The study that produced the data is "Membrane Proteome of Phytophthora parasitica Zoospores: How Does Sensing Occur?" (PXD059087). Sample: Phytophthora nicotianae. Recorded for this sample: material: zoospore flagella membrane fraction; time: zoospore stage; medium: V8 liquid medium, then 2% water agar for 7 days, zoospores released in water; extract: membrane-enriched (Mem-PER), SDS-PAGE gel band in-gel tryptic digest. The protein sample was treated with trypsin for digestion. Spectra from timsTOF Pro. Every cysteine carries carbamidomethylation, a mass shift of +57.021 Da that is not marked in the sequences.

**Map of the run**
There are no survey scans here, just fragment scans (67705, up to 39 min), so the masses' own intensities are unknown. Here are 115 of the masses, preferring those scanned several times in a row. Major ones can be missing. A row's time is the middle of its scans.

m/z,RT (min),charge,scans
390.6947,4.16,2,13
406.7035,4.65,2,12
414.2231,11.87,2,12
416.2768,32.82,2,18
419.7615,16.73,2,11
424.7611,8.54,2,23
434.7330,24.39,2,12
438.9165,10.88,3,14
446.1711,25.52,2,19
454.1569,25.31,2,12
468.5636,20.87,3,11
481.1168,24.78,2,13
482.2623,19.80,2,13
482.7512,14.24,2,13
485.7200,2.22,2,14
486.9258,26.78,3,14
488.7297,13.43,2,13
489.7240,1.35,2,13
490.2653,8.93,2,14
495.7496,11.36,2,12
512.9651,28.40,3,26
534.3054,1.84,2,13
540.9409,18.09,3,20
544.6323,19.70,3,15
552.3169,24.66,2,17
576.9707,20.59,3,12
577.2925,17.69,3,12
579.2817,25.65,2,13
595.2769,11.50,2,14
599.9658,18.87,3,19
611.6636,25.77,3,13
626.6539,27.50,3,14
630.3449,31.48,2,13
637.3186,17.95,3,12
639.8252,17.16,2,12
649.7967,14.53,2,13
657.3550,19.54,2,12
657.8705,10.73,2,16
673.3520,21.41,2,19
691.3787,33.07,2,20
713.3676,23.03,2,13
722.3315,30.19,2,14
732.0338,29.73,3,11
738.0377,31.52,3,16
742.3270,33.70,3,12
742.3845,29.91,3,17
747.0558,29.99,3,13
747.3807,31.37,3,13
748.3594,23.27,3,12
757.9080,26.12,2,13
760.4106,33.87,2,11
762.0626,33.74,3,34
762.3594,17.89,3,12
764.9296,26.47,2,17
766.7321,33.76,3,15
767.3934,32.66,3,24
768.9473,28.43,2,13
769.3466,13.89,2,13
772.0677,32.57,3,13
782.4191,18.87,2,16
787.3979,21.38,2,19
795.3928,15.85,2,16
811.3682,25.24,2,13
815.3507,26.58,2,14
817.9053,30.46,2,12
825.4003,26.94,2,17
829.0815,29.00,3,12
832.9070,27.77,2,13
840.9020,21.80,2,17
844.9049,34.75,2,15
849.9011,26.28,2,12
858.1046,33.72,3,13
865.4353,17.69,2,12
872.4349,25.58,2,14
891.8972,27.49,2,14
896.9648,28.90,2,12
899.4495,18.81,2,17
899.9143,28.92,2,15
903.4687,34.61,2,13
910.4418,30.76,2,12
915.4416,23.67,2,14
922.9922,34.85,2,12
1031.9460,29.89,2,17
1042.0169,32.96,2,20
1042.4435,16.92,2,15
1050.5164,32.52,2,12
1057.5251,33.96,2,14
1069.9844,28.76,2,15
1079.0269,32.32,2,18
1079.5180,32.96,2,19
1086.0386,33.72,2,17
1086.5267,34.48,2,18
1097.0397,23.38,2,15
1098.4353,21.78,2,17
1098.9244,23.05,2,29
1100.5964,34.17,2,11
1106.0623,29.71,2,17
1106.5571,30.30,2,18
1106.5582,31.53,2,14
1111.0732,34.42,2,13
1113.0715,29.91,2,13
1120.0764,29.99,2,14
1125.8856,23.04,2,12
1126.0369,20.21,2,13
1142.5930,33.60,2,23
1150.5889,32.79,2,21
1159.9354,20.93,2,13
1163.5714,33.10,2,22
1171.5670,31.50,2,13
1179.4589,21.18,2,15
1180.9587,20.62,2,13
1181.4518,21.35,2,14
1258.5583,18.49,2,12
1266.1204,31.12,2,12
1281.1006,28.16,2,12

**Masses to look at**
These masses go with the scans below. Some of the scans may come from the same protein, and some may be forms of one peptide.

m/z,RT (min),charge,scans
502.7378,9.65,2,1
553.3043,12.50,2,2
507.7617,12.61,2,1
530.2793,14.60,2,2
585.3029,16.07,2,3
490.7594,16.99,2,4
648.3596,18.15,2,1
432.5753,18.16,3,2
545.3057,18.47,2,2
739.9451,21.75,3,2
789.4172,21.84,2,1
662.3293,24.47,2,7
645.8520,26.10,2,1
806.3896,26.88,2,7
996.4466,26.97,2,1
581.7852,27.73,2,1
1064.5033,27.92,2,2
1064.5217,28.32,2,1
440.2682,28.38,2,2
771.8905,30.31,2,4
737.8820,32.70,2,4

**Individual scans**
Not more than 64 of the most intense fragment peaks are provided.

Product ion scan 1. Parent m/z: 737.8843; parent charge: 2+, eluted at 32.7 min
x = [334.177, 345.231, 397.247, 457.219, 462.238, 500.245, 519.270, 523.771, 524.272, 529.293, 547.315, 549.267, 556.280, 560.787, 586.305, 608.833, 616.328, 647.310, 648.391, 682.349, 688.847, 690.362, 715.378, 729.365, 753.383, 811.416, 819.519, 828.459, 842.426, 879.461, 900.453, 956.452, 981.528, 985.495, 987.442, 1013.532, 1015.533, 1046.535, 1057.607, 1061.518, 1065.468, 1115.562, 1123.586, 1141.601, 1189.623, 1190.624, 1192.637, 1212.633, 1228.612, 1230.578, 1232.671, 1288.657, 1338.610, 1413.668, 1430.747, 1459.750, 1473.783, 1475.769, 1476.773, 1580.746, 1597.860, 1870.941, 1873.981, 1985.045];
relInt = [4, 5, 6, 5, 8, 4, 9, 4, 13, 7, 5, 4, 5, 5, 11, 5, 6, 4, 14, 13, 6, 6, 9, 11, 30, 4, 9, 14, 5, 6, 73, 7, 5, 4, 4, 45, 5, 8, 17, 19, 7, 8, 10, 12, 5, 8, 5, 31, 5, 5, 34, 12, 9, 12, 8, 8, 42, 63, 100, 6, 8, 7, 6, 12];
Annotated peaks:
519.270: y5
682.349: y6
753.383: y7
900.453: y8
1013.532: y9
1141.601: y10
1212.633: y11
334.177: b3
462.238: b4
1123.586: y10-H2O
729.365: precursor-NH3 2+
ID: YVAQLFAYGDSLK
Estimated confidence: confident, 99%

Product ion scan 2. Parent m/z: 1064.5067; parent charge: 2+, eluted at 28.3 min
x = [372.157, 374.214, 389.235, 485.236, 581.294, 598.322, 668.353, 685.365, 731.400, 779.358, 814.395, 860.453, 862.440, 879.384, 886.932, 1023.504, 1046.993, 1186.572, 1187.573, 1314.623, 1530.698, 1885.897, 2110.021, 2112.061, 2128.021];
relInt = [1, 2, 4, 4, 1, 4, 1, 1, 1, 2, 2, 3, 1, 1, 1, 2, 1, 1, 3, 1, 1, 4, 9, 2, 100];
Annotated peaks:
389.235: y3
731.400: y6
860.453: y7
1023.504: y8
1186.572: y9
1314.623: y10
1530.698: y12
1885.897: y15
485.236: b4
598.322: b5
685.365: b6
814.395: b7
581.294: b5-NH3
2128.021: precursor
ID: LENQISEQYYEQDVLEK
Estimated confidence: confident, 99%

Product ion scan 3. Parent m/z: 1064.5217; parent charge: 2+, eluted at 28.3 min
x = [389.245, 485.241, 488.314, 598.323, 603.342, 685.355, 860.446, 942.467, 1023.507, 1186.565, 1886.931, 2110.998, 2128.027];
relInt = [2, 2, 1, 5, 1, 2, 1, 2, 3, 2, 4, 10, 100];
Same precursor as scan 2 and at about the same time. Shared peaks include that scan's b4, b5, b6, y3, y7, y8 and y9.
Annotated peaks:
389.245: y3
488.314: y4
603.342: y5
860.446: y7
1023.507: y8
1186.565: y9
485.241: b4
598.323: b5
685.355: b6
942.467: b8
2128.027: precursor
ID: LENQISEQYYEQDVLEK
Estimated confidence: fairly confident, 90%

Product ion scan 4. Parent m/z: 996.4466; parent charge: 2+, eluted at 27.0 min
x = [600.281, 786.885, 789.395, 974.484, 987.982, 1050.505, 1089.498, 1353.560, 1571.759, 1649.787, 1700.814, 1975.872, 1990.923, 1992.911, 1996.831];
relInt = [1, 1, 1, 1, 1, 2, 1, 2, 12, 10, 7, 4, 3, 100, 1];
Annotated peaks: none made
ID: unidentified

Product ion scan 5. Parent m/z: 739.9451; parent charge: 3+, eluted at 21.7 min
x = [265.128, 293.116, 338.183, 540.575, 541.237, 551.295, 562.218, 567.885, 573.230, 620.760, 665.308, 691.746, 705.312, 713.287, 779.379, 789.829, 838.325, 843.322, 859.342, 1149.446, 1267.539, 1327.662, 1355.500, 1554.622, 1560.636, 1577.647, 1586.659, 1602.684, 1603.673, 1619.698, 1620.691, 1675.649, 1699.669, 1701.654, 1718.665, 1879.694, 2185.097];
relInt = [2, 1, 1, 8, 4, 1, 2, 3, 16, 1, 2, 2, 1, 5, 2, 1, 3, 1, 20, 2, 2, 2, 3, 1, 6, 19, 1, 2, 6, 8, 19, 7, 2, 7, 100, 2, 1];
Annotated peaks: none made
ID: none found

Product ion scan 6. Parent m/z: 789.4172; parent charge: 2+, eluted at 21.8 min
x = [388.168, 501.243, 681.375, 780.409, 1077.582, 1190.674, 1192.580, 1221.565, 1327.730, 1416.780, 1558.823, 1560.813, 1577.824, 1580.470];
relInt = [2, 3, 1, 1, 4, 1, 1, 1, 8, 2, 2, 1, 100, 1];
Annotated peaks:
1077.582: y11
1190.674: y12
1327.730: y13
388.168: b3
501.243: b4
780.409: precursor-H2O 2+
1577.824: precursor
ID: YSHLSSDTVSAVLAK
Estimated confidence: tentative, 60%

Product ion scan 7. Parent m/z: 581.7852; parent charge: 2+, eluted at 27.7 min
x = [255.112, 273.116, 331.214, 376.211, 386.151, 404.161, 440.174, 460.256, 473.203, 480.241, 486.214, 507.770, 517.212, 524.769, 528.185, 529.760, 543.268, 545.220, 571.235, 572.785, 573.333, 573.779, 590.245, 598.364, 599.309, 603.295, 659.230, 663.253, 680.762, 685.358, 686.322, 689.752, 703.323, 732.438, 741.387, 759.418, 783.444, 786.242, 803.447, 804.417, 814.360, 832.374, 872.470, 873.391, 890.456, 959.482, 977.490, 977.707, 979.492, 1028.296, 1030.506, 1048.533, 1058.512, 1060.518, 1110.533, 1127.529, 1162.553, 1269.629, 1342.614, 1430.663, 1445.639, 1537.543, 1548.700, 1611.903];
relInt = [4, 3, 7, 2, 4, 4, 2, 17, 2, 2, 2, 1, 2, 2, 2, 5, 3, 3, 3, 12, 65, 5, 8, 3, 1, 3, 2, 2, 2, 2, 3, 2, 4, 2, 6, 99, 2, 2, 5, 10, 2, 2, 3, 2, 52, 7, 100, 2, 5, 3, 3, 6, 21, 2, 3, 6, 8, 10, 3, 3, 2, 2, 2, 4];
Annotated peaks:
331.214: y3
460.256: y4
573.333: y5
759.418: y6
890.456: y7
977.490: y8
1048.533: y9
524.769: y9 2+
273.116: b3
404.161: b4
590.245: b5
703.323: b6
832.374: b7
959.482: y8-H2O
480.241: y8-H2O 2+
1030.506: y9-H2O
255.112: b3-H2O
386.151: b4-H2O
814.360: b7-H2O
572.785: precursor-H2O 2+
ID: NASMWLEGVR
Estimated confidence: confident, 99%

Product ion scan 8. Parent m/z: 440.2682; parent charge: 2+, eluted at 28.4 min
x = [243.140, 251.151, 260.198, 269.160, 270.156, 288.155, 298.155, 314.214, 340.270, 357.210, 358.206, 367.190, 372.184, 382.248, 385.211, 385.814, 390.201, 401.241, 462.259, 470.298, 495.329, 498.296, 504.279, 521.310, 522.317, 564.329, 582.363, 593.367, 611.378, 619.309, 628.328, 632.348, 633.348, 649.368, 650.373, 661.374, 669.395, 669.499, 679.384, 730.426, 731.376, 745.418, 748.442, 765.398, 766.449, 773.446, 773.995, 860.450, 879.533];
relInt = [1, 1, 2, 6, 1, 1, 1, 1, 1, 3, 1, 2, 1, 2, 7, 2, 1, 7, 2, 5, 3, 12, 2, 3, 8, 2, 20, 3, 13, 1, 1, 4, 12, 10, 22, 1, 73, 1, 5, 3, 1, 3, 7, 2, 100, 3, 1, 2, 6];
Annotated peaks:
269.160: y2
382.248: y3
495.329: y4
582.363: y5
669.395: y6
766.449: y7
385.211: b4
498.296: b5
611.378: b6
251.151: y2-H2O
748.442: y7-H2O
593.367: b6-H2O
470.298: a5
879.533: precursor
288.155: internal-SSL
401.241: internal-SSLL
ID: LPSSLLLH
Estimated confidence: confident, 99%

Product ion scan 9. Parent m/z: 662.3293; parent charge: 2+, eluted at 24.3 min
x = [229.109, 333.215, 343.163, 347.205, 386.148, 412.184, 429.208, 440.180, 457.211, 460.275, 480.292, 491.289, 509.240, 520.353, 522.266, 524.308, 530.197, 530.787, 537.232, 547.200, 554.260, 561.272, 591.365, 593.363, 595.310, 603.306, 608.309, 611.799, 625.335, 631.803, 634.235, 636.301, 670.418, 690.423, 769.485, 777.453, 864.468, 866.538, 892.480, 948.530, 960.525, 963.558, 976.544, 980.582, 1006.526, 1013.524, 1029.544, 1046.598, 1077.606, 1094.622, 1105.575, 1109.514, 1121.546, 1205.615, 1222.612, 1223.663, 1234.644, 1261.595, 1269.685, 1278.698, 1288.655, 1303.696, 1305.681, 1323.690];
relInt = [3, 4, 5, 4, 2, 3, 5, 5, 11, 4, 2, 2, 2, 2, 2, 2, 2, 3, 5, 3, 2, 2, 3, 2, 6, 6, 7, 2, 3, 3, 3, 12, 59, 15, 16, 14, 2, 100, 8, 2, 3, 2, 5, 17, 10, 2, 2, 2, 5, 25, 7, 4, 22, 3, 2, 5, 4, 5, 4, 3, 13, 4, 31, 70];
Annotated peaks:
333.215: y3
593.363: y5
690.423: y6
777.453: y7
892.480: y8
1006.526: y9
1121.546: y10
561.272: y10 2+
1222.612: y11
611.799: y11 2+
547.200: b5
634.235: b6
ID: TTDNDSPLFSVK
Estimated confidence: fairly confident, 90%
Likely interfering peptide: VENNPVPLIAEK, charge 2, m/z 661.87; its peaks: b3 343.163, y4 460.275, b5 554.260, y6 670.418, y7 769.485, y8 866.538, b9 976.544, y9 980.582, y10 1094.622, y11 1223.663

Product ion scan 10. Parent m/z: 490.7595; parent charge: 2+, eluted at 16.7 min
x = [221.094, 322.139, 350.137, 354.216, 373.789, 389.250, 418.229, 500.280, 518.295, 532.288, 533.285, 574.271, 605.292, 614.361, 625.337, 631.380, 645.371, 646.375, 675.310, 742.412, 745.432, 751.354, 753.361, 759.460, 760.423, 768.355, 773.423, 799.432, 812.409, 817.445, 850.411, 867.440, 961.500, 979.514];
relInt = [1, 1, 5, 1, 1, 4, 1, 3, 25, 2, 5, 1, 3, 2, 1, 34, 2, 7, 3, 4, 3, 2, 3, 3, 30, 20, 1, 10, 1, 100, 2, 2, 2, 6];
Annotated peaks:
389.250: y3
518.295: y4
631.380: y5
760.423: y6
817.445: y7
221.094: b2
350.137: b3
500.280: y4-H2O
742.412: y6-H2O
799.432: y7-H2O
322.139: a3
ID: YGEIETLR
Estimated confidence: confident, 98%

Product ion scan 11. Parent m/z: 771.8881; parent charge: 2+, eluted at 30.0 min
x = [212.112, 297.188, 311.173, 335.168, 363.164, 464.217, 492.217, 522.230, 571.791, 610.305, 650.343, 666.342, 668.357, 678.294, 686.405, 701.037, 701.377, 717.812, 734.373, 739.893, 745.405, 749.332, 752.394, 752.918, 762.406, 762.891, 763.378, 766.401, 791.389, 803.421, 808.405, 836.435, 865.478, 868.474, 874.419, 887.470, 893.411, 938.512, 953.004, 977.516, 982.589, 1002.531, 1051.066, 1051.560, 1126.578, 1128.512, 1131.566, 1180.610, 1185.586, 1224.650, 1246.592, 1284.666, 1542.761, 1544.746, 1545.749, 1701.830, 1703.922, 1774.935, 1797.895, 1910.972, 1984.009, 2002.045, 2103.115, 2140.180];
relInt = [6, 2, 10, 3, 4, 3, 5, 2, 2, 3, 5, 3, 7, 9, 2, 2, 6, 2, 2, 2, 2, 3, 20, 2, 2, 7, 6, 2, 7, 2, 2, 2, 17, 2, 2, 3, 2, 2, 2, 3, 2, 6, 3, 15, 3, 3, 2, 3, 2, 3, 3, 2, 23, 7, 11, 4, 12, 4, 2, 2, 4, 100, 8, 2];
Annotated peaks:
752.394: y6
865.478: y7
1051.560: y8
1180.610: y9
363.164: b4
492.217: b5
678.294: b6
734.373: y6-H2O
874.419: b8-H2O
464.217: a5
762.891: precursor-H2O 2+
763.378: precursor-NH3 2+
1542.761: precursor
ID: AGAYEWLTYNQVK
Estimated confidence: fairly confident, 85%

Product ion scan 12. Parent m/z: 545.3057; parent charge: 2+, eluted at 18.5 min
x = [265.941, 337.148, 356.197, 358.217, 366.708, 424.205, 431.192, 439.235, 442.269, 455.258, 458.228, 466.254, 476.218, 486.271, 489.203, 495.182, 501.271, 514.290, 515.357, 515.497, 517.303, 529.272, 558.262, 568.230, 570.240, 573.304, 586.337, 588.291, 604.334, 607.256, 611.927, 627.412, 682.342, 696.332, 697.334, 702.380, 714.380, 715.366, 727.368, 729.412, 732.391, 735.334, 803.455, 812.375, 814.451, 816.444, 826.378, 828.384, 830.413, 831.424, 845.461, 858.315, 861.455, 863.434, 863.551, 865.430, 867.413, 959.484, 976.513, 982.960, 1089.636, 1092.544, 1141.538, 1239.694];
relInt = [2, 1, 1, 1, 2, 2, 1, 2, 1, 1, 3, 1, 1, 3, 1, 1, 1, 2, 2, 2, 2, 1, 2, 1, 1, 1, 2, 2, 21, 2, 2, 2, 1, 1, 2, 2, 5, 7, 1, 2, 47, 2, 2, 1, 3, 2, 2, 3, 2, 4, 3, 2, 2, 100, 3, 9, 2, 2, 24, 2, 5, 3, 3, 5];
Annotated peaks:
517.303: y4
604.334: y5
732.391: y6
863.434: y7
976.513: y8
358.217: b3
486.271: b4
573.304: b5
814.451: b7
714.380: y6-H2O
715.366: y6-NH3
959.484: y8-NH3
458.228: internal-SQLE
ID: LLMQSQLEK
Estimated confidence: confident, 99%

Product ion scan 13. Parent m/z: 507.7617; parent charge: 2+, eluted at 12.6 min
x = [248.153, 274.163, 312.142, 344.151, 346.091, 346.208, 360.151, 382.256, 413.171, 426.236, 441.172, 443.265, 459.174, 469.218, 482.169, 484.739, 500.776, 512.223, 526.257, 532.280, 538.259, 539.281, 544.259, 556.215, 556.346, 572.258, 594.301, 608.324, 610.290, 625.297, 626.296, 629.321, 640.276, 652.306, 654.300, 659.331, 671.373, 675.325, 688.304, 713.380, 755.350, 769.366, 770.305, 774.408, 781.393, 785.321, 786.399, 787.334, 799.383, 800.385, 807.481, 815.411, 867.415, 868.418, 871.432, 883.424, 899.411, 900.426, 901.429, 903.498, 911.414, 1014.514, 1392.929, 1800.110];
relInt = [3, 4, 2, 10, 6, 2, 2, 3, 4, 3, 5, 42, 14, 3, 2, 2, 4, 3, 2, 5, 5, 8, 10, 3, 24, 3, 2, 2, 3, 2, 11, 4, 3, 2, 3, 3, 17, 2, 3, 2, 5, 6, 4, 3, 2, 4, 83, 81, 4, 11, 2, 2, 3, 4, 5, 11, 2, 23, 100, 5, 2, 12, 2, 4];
Annotated peaks:
346.208: y3
443.265: y4
556.346: y5
671.373: y6
786.399: y7
901.429: y8
344.151: b3
459.174: b4
572.258: b5
868.418: b8
426.236: y4-NH3
769.366: y7-NH3
883.424: y8-H2O
544.259: a5
1014.514: precursor
346.091: internal-DDD
ID: LDDDLPAQK
Estimated confidence: confident, 99%

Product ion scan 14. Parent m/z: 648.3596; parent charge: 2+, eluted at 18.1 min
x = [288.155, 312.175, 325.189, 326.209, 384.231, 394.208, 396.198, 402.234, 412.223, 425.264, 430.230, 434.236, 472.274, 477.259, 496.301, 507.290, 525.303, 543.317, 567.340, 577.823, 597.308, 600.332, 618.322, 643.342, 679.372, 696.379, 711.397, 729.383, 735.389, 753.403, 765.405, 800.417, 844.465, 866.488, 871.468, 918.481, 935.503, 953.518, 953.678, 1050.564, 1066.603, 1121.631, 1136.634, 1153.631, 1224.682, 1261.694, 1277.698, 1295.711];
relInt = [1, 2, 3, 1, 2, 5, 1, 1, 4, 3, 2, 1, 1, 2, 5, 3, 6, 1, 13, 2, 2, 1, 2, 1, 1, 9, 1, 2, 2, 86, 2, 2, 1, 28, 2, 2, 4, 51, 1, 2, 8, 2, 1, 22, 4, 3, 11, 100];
Annotated peaks:
312.175: y2
425.264: y3
496.301: y4
567.340: y5
696.379: y6
753.403: y7
866.488: y8
953.518: y9
477.259: y9 2+
1066.603: y10
1153.631: y11
1224.682: y12
430.230: b5
543.317: b6
600.332: b7
729.383: b8
800.417: b9
871.468: b10
735.389: y7-H2O
935.503: y9-H2O
325.189: b4-H2O
412.223: b5-H2O
525.303: b6-H2O
402.234: a5
1295.711: precursor
288.155: internal-SLS
ID: AASLSIGEAAIHR
Estimated confidence: confident, 99%

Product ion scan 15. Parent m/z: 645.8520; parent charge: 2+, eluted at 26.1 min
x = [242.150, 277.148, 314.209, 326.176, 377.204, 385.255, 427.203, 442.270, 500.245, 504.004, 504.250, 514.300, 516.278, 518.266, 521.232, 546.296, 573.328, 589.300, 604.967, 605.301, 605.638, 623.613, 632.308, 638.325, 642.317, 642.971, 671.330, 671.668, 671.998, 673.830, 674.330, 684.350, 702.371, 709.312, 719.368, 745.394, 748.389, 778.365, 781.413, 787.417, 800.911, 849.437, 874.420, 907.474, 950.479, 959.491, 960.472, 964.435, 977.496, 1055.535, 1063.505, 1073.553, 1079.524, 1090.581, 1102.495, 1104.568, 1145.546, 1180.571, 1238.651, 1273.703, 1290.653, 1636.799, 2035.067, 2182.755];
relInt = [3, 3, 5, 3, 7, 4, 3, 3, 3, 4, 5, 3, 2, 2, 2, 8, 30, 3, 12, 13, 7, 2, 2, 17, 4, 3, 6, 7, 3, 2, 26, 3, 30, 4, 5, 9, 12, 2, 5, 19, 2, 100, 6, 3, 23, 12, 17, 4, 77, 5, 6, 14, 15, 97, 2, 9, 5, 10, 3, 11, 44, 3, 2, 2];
Annotated peaks:
377.204: y3
573.328: y5
702.371: y6
849.437: y7
977.496: y8
1090.581: y9
314.209: b3
442.270: b4
684.350: y6-H2O
959.491: y8-H2O
960.472: y8-NH3
1073.553: y9-NH3
242.150: internal-IQ
518.266: internal-IQFE
ID: TVIQFEPVTEK
Estimated confidence: confident, 99%

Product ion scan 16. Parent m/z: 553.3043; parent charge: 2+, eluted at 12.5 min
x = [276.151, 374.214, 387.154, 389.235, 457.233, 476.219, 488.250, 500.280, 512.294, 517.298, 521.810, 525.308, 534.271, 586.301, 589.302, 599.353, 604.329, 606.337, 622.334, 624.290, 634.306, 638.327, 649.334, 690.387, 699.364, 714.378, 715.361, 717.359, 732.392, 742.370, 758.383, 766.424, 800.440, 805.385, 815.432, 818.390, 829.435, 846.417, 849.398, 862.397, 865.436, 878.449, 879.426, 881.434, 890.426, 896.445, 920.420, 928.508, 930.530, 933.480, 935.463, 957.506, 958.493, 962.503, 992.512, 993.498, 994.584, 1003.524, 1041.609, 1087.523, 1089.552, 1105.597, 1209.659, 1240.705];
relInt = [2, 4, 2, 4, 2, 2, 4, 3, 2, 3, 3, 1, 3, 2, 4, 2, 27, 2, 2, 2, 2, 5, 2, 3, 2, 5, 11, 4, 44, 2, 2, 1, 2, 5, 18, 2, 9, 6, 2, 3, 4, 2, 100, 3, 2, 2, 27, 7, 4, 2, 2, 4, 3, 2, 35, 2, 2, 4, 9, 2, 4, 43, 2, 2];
Compared with scan 12, this peptide measures about 16.00 Da heavier. Recurring here: that scan's y4, y5 and y6. Shifted by that mass: that scan's b3 to 374.214, b5 to 589.302, y7 to 879.426, y8 to 992.512.
Annotated peaks:
276.151: y2
389.235: y3
517.298: y4
604.329: y5
732.392: y6
879.426: y7
992.512: y8
374.214: b3
589.302: b5
717.359: b6
500.280: y4-NH3
714.378: y6-H2O
715.361: y6-NH3
815.432: y7-CH4SO
862.397: y7-NH3
928.508: y8-CH4SO
488.250: y8-NH3 2+
1105.597: precursor
476.219: internal-LM[Oxidation]QS
ID: LLM[Oxidation]QSQLEK
Estimated confidence: confident, 99%

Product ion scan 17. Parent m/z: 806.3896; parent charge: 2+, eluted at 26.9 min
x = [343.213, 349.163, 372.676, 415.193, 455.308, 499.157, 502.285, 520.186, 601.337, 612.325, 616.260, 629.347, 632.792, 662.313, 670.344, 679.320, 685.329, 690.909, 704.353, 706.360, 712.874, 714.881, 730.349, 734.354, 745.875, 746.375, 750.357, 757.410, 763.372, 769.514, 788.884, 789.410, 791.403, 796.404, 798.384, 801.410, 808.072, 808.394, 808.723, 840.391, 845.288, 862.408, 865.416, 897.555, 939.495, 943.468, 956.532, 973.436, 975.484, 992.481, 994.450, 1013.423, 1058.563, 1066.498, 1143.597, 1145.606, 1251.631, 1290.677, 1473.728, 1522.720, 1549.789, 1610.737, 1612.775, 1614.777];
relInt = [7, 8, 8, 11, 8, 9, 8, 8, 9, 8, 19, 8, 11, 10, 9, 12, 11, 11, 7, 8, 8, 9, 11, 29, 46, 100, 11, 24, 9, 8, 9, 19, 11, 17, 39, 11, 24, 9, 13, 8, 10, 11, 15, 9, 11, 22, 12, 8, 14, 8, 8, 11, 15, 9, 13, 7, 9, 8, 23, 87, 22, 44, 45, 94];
Annotated peaks: none made
ID: unknown

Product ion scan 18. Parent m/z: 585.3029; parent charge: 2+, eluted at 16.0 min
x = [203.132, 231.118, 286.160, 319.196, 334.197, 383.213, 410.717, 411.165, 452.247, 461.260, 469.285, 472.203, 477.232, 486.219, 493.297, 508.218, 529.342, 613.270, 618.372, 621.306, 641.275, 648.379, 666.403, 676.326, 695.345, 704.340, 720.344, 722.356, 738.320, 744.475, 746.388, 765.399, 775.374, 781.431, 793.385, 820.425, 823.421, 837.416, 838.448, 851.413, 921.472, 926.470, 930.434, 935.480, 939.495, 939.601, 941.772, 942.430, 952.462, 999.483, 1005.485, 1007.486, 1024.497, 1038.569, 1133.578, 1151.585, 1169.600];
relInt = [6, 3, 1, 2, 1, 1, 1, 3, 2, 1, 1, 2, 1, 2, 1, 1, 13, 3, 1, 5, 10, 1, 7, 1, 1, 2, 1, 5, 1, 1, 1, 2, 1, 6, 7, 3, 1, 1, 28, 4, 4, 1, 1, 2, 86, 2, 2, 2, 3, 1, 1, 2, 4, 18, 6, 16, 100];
Annotated peaks: none made
ID: unassigned

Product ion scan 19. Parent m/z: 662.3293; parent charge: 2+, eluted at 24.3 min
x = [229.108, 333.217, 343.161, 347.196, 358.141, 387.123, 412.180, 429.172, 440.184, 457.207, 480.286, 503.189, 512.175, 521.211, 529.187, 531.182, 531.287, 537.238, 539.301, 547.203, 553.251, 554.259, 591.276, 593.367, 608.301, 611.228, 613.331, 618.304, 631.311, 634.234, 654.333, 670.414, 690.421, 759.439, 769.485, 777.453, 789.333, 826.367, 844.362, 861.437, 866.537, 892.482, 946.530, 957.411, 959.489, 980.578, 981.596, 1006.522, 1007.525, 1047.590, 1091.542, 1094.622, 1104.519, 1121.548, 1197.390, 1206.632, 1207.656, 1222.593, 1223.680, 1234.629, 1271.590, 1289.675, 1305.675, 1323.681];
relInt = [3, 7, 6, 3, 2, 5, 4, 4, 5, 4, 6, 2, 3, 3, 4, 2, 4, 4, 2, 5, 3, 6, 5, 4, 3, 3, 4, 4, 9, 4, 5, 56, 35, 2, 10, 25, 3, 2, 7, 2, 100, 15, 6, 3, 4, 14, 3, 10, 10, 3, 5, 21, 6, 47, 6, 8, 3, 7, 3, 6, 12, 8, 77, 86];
The same precursor as scan 9 and at about the same time. Recurring here: that scan's y3, y5, y6, y7, y8, y9, y10 and y11.
Annotated peaks:
333.217: y3
480.286: y4
593.367: y5
690.421: y6
777.453: y7
892.482: y8
1006.522: y9
1121.548: y10
1222.593: y11
547.203: b5
634.234: b6
844.362: b8
759.439: y7-H2O
1104.519: y10-NH3
529.187: b5-H2O
826.367: b8-H2O
1007.525: y9 isotope
ID: TTDNDSPLFSVK
Estimated confidence: confident, 99%
Likely interfering peptide: VENNPVPLIAEK, charge 2, m/z 661.87; its peaks: b3 343.161, y3 347.196, b4 457.207, b5 554.259, y6 670.414, y7 769.485, y8 866.537, y9 980.578, b10 1047.590, y10 1094.622

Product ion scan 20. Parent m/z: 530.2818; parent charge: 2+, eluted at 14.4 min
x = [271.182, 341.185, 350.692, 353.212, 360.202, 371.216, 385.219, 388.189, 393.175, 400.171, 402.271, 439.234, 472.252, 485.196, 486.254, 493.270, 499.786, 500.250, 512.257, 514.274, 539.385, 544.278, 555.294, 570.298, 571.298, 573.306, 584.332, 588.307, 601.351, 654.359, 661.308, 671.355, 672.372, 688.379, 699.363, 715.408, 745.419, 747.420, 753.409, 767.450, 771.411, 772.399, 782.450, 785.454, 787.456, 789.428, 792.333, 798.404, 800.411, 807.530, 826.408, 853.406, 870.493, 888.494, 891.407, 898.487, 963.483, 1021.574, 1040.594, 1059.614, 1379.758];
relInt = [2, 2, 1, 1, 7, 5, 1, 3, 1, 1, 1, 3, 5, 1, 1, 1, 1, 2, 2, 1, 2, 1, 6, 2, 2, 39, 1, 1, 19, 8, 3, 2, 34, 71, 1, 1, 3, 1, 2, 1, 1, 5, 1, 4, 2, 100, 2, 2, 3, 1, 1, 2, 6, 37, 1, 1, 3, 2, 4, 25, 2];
Annotated peaks:
472.252: y4
573.306: y5
672.372: y6
785.454: y7
388.189: b3
588.307: b5
826.408: b7
555.294: y5-H2O
654.359: y6-H2O
767.450: y7-H2O
570.298: b5-H2O
671.355: b6-H2O
439.234: internal-VTTH
ID: [Gln->pyro-Glu]-QYIVTTHSK
Estimated confidence: confident, 99%

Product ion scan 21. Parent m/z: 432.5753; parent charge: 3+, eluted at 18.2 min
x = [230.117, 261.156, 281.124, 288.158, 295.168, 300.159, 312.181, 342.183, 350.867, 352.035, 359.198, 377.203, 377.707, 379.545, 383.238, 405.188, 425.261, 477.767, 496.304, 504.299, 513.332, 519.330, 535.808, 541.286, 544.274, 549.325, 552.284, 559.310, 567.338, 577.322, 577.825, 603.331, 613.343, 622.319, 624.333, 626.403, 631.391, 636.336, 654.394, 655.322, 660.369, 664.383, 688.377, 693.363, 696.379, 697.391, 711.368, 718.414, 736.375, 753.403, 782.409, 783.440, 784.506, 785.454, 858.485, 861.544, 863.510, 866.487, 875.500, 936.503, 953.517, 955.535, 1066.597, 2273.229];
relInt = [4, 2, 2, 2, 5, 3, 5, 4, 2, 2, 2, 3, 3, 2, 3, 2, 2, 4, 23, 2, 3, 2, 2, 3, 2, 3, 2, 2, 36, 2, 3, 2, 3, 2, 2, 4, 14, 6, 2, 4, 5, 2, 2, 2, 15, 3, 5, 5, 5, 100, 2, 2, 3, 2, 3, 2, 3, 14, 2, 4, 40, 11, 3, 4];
Same neutral mass as scan 14, in a different charge state and at about the same time. Shared peaks include that scan's y3, y4, y5, y6, y7, y8, y9 and y10.
Annotated peaks:
312.181: y2
425.261: y3
496.304: y4
567.338: y5
696.379: y6
753.403: y7
377.203: y7 2+
866.487: y8
953.517: y9
1066.597: y10
577.322: y11 2+
230.117: b3
736.375: y7-NH3
936.503: y9-NH3
711.368: b8-H2O
782.409: b9-H2O
288.158: internal-SLS
300.159: internal-IGE
ID: AASLSIGEAAIHR
Estimated confidence: confident, 99%

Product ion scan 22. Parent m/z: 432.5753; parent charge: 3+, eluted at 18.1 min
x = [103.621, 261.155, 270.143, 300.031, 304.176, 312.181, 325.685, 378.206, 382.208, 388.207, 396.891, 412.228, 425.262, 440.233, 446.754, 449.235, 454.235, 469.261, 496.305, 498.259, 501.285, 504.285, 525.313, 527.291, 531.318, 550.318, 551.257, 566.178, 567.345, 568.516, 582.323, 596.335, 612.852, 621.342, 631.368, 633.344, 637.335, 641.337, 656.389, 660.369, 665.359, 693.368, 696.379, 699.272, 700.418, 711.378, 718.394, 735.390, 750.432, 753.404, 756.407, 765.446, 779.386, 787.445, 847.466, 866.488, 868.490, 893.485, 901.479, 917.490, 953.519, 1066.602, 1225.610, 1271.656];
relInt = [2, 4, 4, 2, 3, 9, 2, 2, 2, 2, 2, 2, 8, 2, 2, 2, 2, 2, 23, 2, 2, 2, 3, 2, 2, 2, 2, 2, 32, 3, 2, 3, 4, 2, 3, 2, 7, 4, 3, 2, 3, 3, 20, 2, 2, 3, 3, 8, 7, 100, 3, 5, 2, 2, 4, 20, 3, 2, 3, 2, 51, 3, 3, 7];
The same precursor as scan 21 and at about the same time. Shared peaks include that scan's y3, y4, y5, y6, y7, y8, y9 and y10.
Annotated peaks:
312.181: y2
425.262: y3
496.305: y4
567.345: y5
696.379: y6
753.404: y7
866.488: y8
953.519: y9
1066.602: y10
550.318: y5-NH3
735.390: y7-H2O
525.313: b6-H2O
582.323: b7-H2O
711.378: b8-H2O
ID: AASLSIGEAAIHR
Estimated confidence: confident, 99%

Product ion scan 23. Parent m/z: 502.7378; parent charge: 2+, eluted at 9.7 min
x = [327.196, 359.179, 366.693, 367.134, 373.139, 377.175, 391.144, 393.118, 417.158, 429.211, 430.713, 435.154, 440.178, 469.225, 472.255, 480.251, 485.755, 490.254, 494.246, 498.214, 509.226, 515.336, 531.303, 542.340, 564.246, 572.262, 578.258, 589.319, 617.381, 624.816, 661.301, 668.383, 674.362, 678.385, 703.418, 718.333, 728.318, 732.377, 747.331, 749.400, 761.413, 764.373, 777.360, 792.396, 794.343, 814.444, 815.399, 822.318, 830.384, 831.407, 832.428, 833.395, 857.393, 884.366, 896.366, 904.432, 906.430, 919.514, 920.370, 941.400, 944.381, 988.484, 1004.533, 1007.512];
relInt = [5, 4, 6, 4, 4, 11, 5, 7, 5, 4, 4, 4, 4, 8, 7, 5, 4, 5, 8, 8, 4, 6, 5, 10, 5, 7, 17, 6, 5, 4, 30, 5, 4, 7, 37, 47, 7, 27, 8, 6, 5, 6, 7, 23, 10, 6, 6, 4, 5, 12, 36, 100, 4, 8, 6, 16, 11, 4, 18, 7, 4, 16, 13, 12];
Annotated peaks: none made
ID: unidentified

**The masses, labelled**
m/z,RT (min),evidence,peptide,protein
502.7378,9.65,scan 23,unlabelled,-
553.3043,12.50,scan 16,LLM[Oxidation]QSQLEK,Letm1 RBD domain-containing protein (W2JCJ3)
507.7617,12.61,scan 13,LDDDLPAQK,Uncharacterized protein (W2JAR3)
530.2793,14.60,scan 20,[Gln->pyro-Glu]-QYIVTTHSK,Uncharacterized protein (W2JAR3)
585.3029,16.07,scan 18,unlabelled,-
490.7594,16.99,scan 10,YGEIETLR,Letm1 RBD domain-containing protein (W2JCJ3)
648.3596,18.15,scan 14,AASLSIGEAAIHR,Exocyst complex component 6B (A0A0W8E0M8)
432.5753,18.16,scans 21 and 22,AASLSIGEAAIHR,Exocyst complex component 6B (A0A0W8E0M8)
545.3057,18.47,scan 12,LLMQSQLEK,Letm1 RBD domain-containing protein (W2JCJ3)
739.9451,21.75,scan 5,unlabelled,-
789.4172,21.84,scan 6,YSHLSSDTVSAVLAK (uncertain),"Exocyst complex component 6B (A0A0W8E0M8), if the peptide is right"
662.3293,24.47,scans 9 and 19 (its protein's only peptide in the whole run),TTDNDSPLFSVK,6-phosphofructo-2-kinase domain-containing protein (W2JPS6) (rests on one peptide)
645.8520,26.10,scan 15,TVIQFEPVTEK,Long-chain-fatty-acid--CoA ligase (A0A0W8C2L0)
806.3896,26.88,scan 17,unlabelled,-
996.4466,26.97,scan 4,unlabelled,-
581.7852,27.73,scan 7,NASMWLEGVR,Exocyst complex component 6B (A0A0W8E0M8)
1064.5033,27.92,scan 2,LENQISEQYYEQDVLEK,Exocyst complex component 6B (A0A0W8E0M8)
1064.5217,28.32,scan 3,LENQISEQYYEQDVLEK,Exocyst complex component 6B (A0A0W8E0M8)
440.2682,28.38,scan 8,LPSSLLLH,Letm1 RBD domain-containing protein (W2JCJ3)
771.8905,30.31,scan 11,AGAYEWLTYNQVK,Long-chain-fatty-acid--CoA ligase (A0A0W8C2L0)
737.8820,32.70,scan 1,YVAQLFAYGDSLK,Long-chain-fatty-acid--CoA ligase (A0A0W8C2L0)

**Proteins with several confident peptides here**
- Scans 1, 11 and 15: 3 peptides of Long-chain-fatty-acid--CoA ligase (AM587_10004460, A0A0W8C2L0). These scans cover residues 111-123, 215-225 and 574-586 of its 692 residues.
- Scans 2, 3, 7, 14, 21 and 22: 3 peptides of Exocyst complex component 6B (AM587_10004346, A0A0W8E0M8). These scans cover residues 206-245 of its 868 residues. Scan 6 may belong here too.
- Scans 8, 10, 12 and 16: 3 peptides of Letm1 RBD domain-containing protein (L916_05466, W2JCJ3). These scans cover residues 242-250, 292-299 and 323-330 of its 346 residues.
- Scans 13 and 20: 2 peptides of Uncharacterized protein (L914_05977, W2JAR3). These scans cover residues 64-72 and 94-102 of its 129 residues.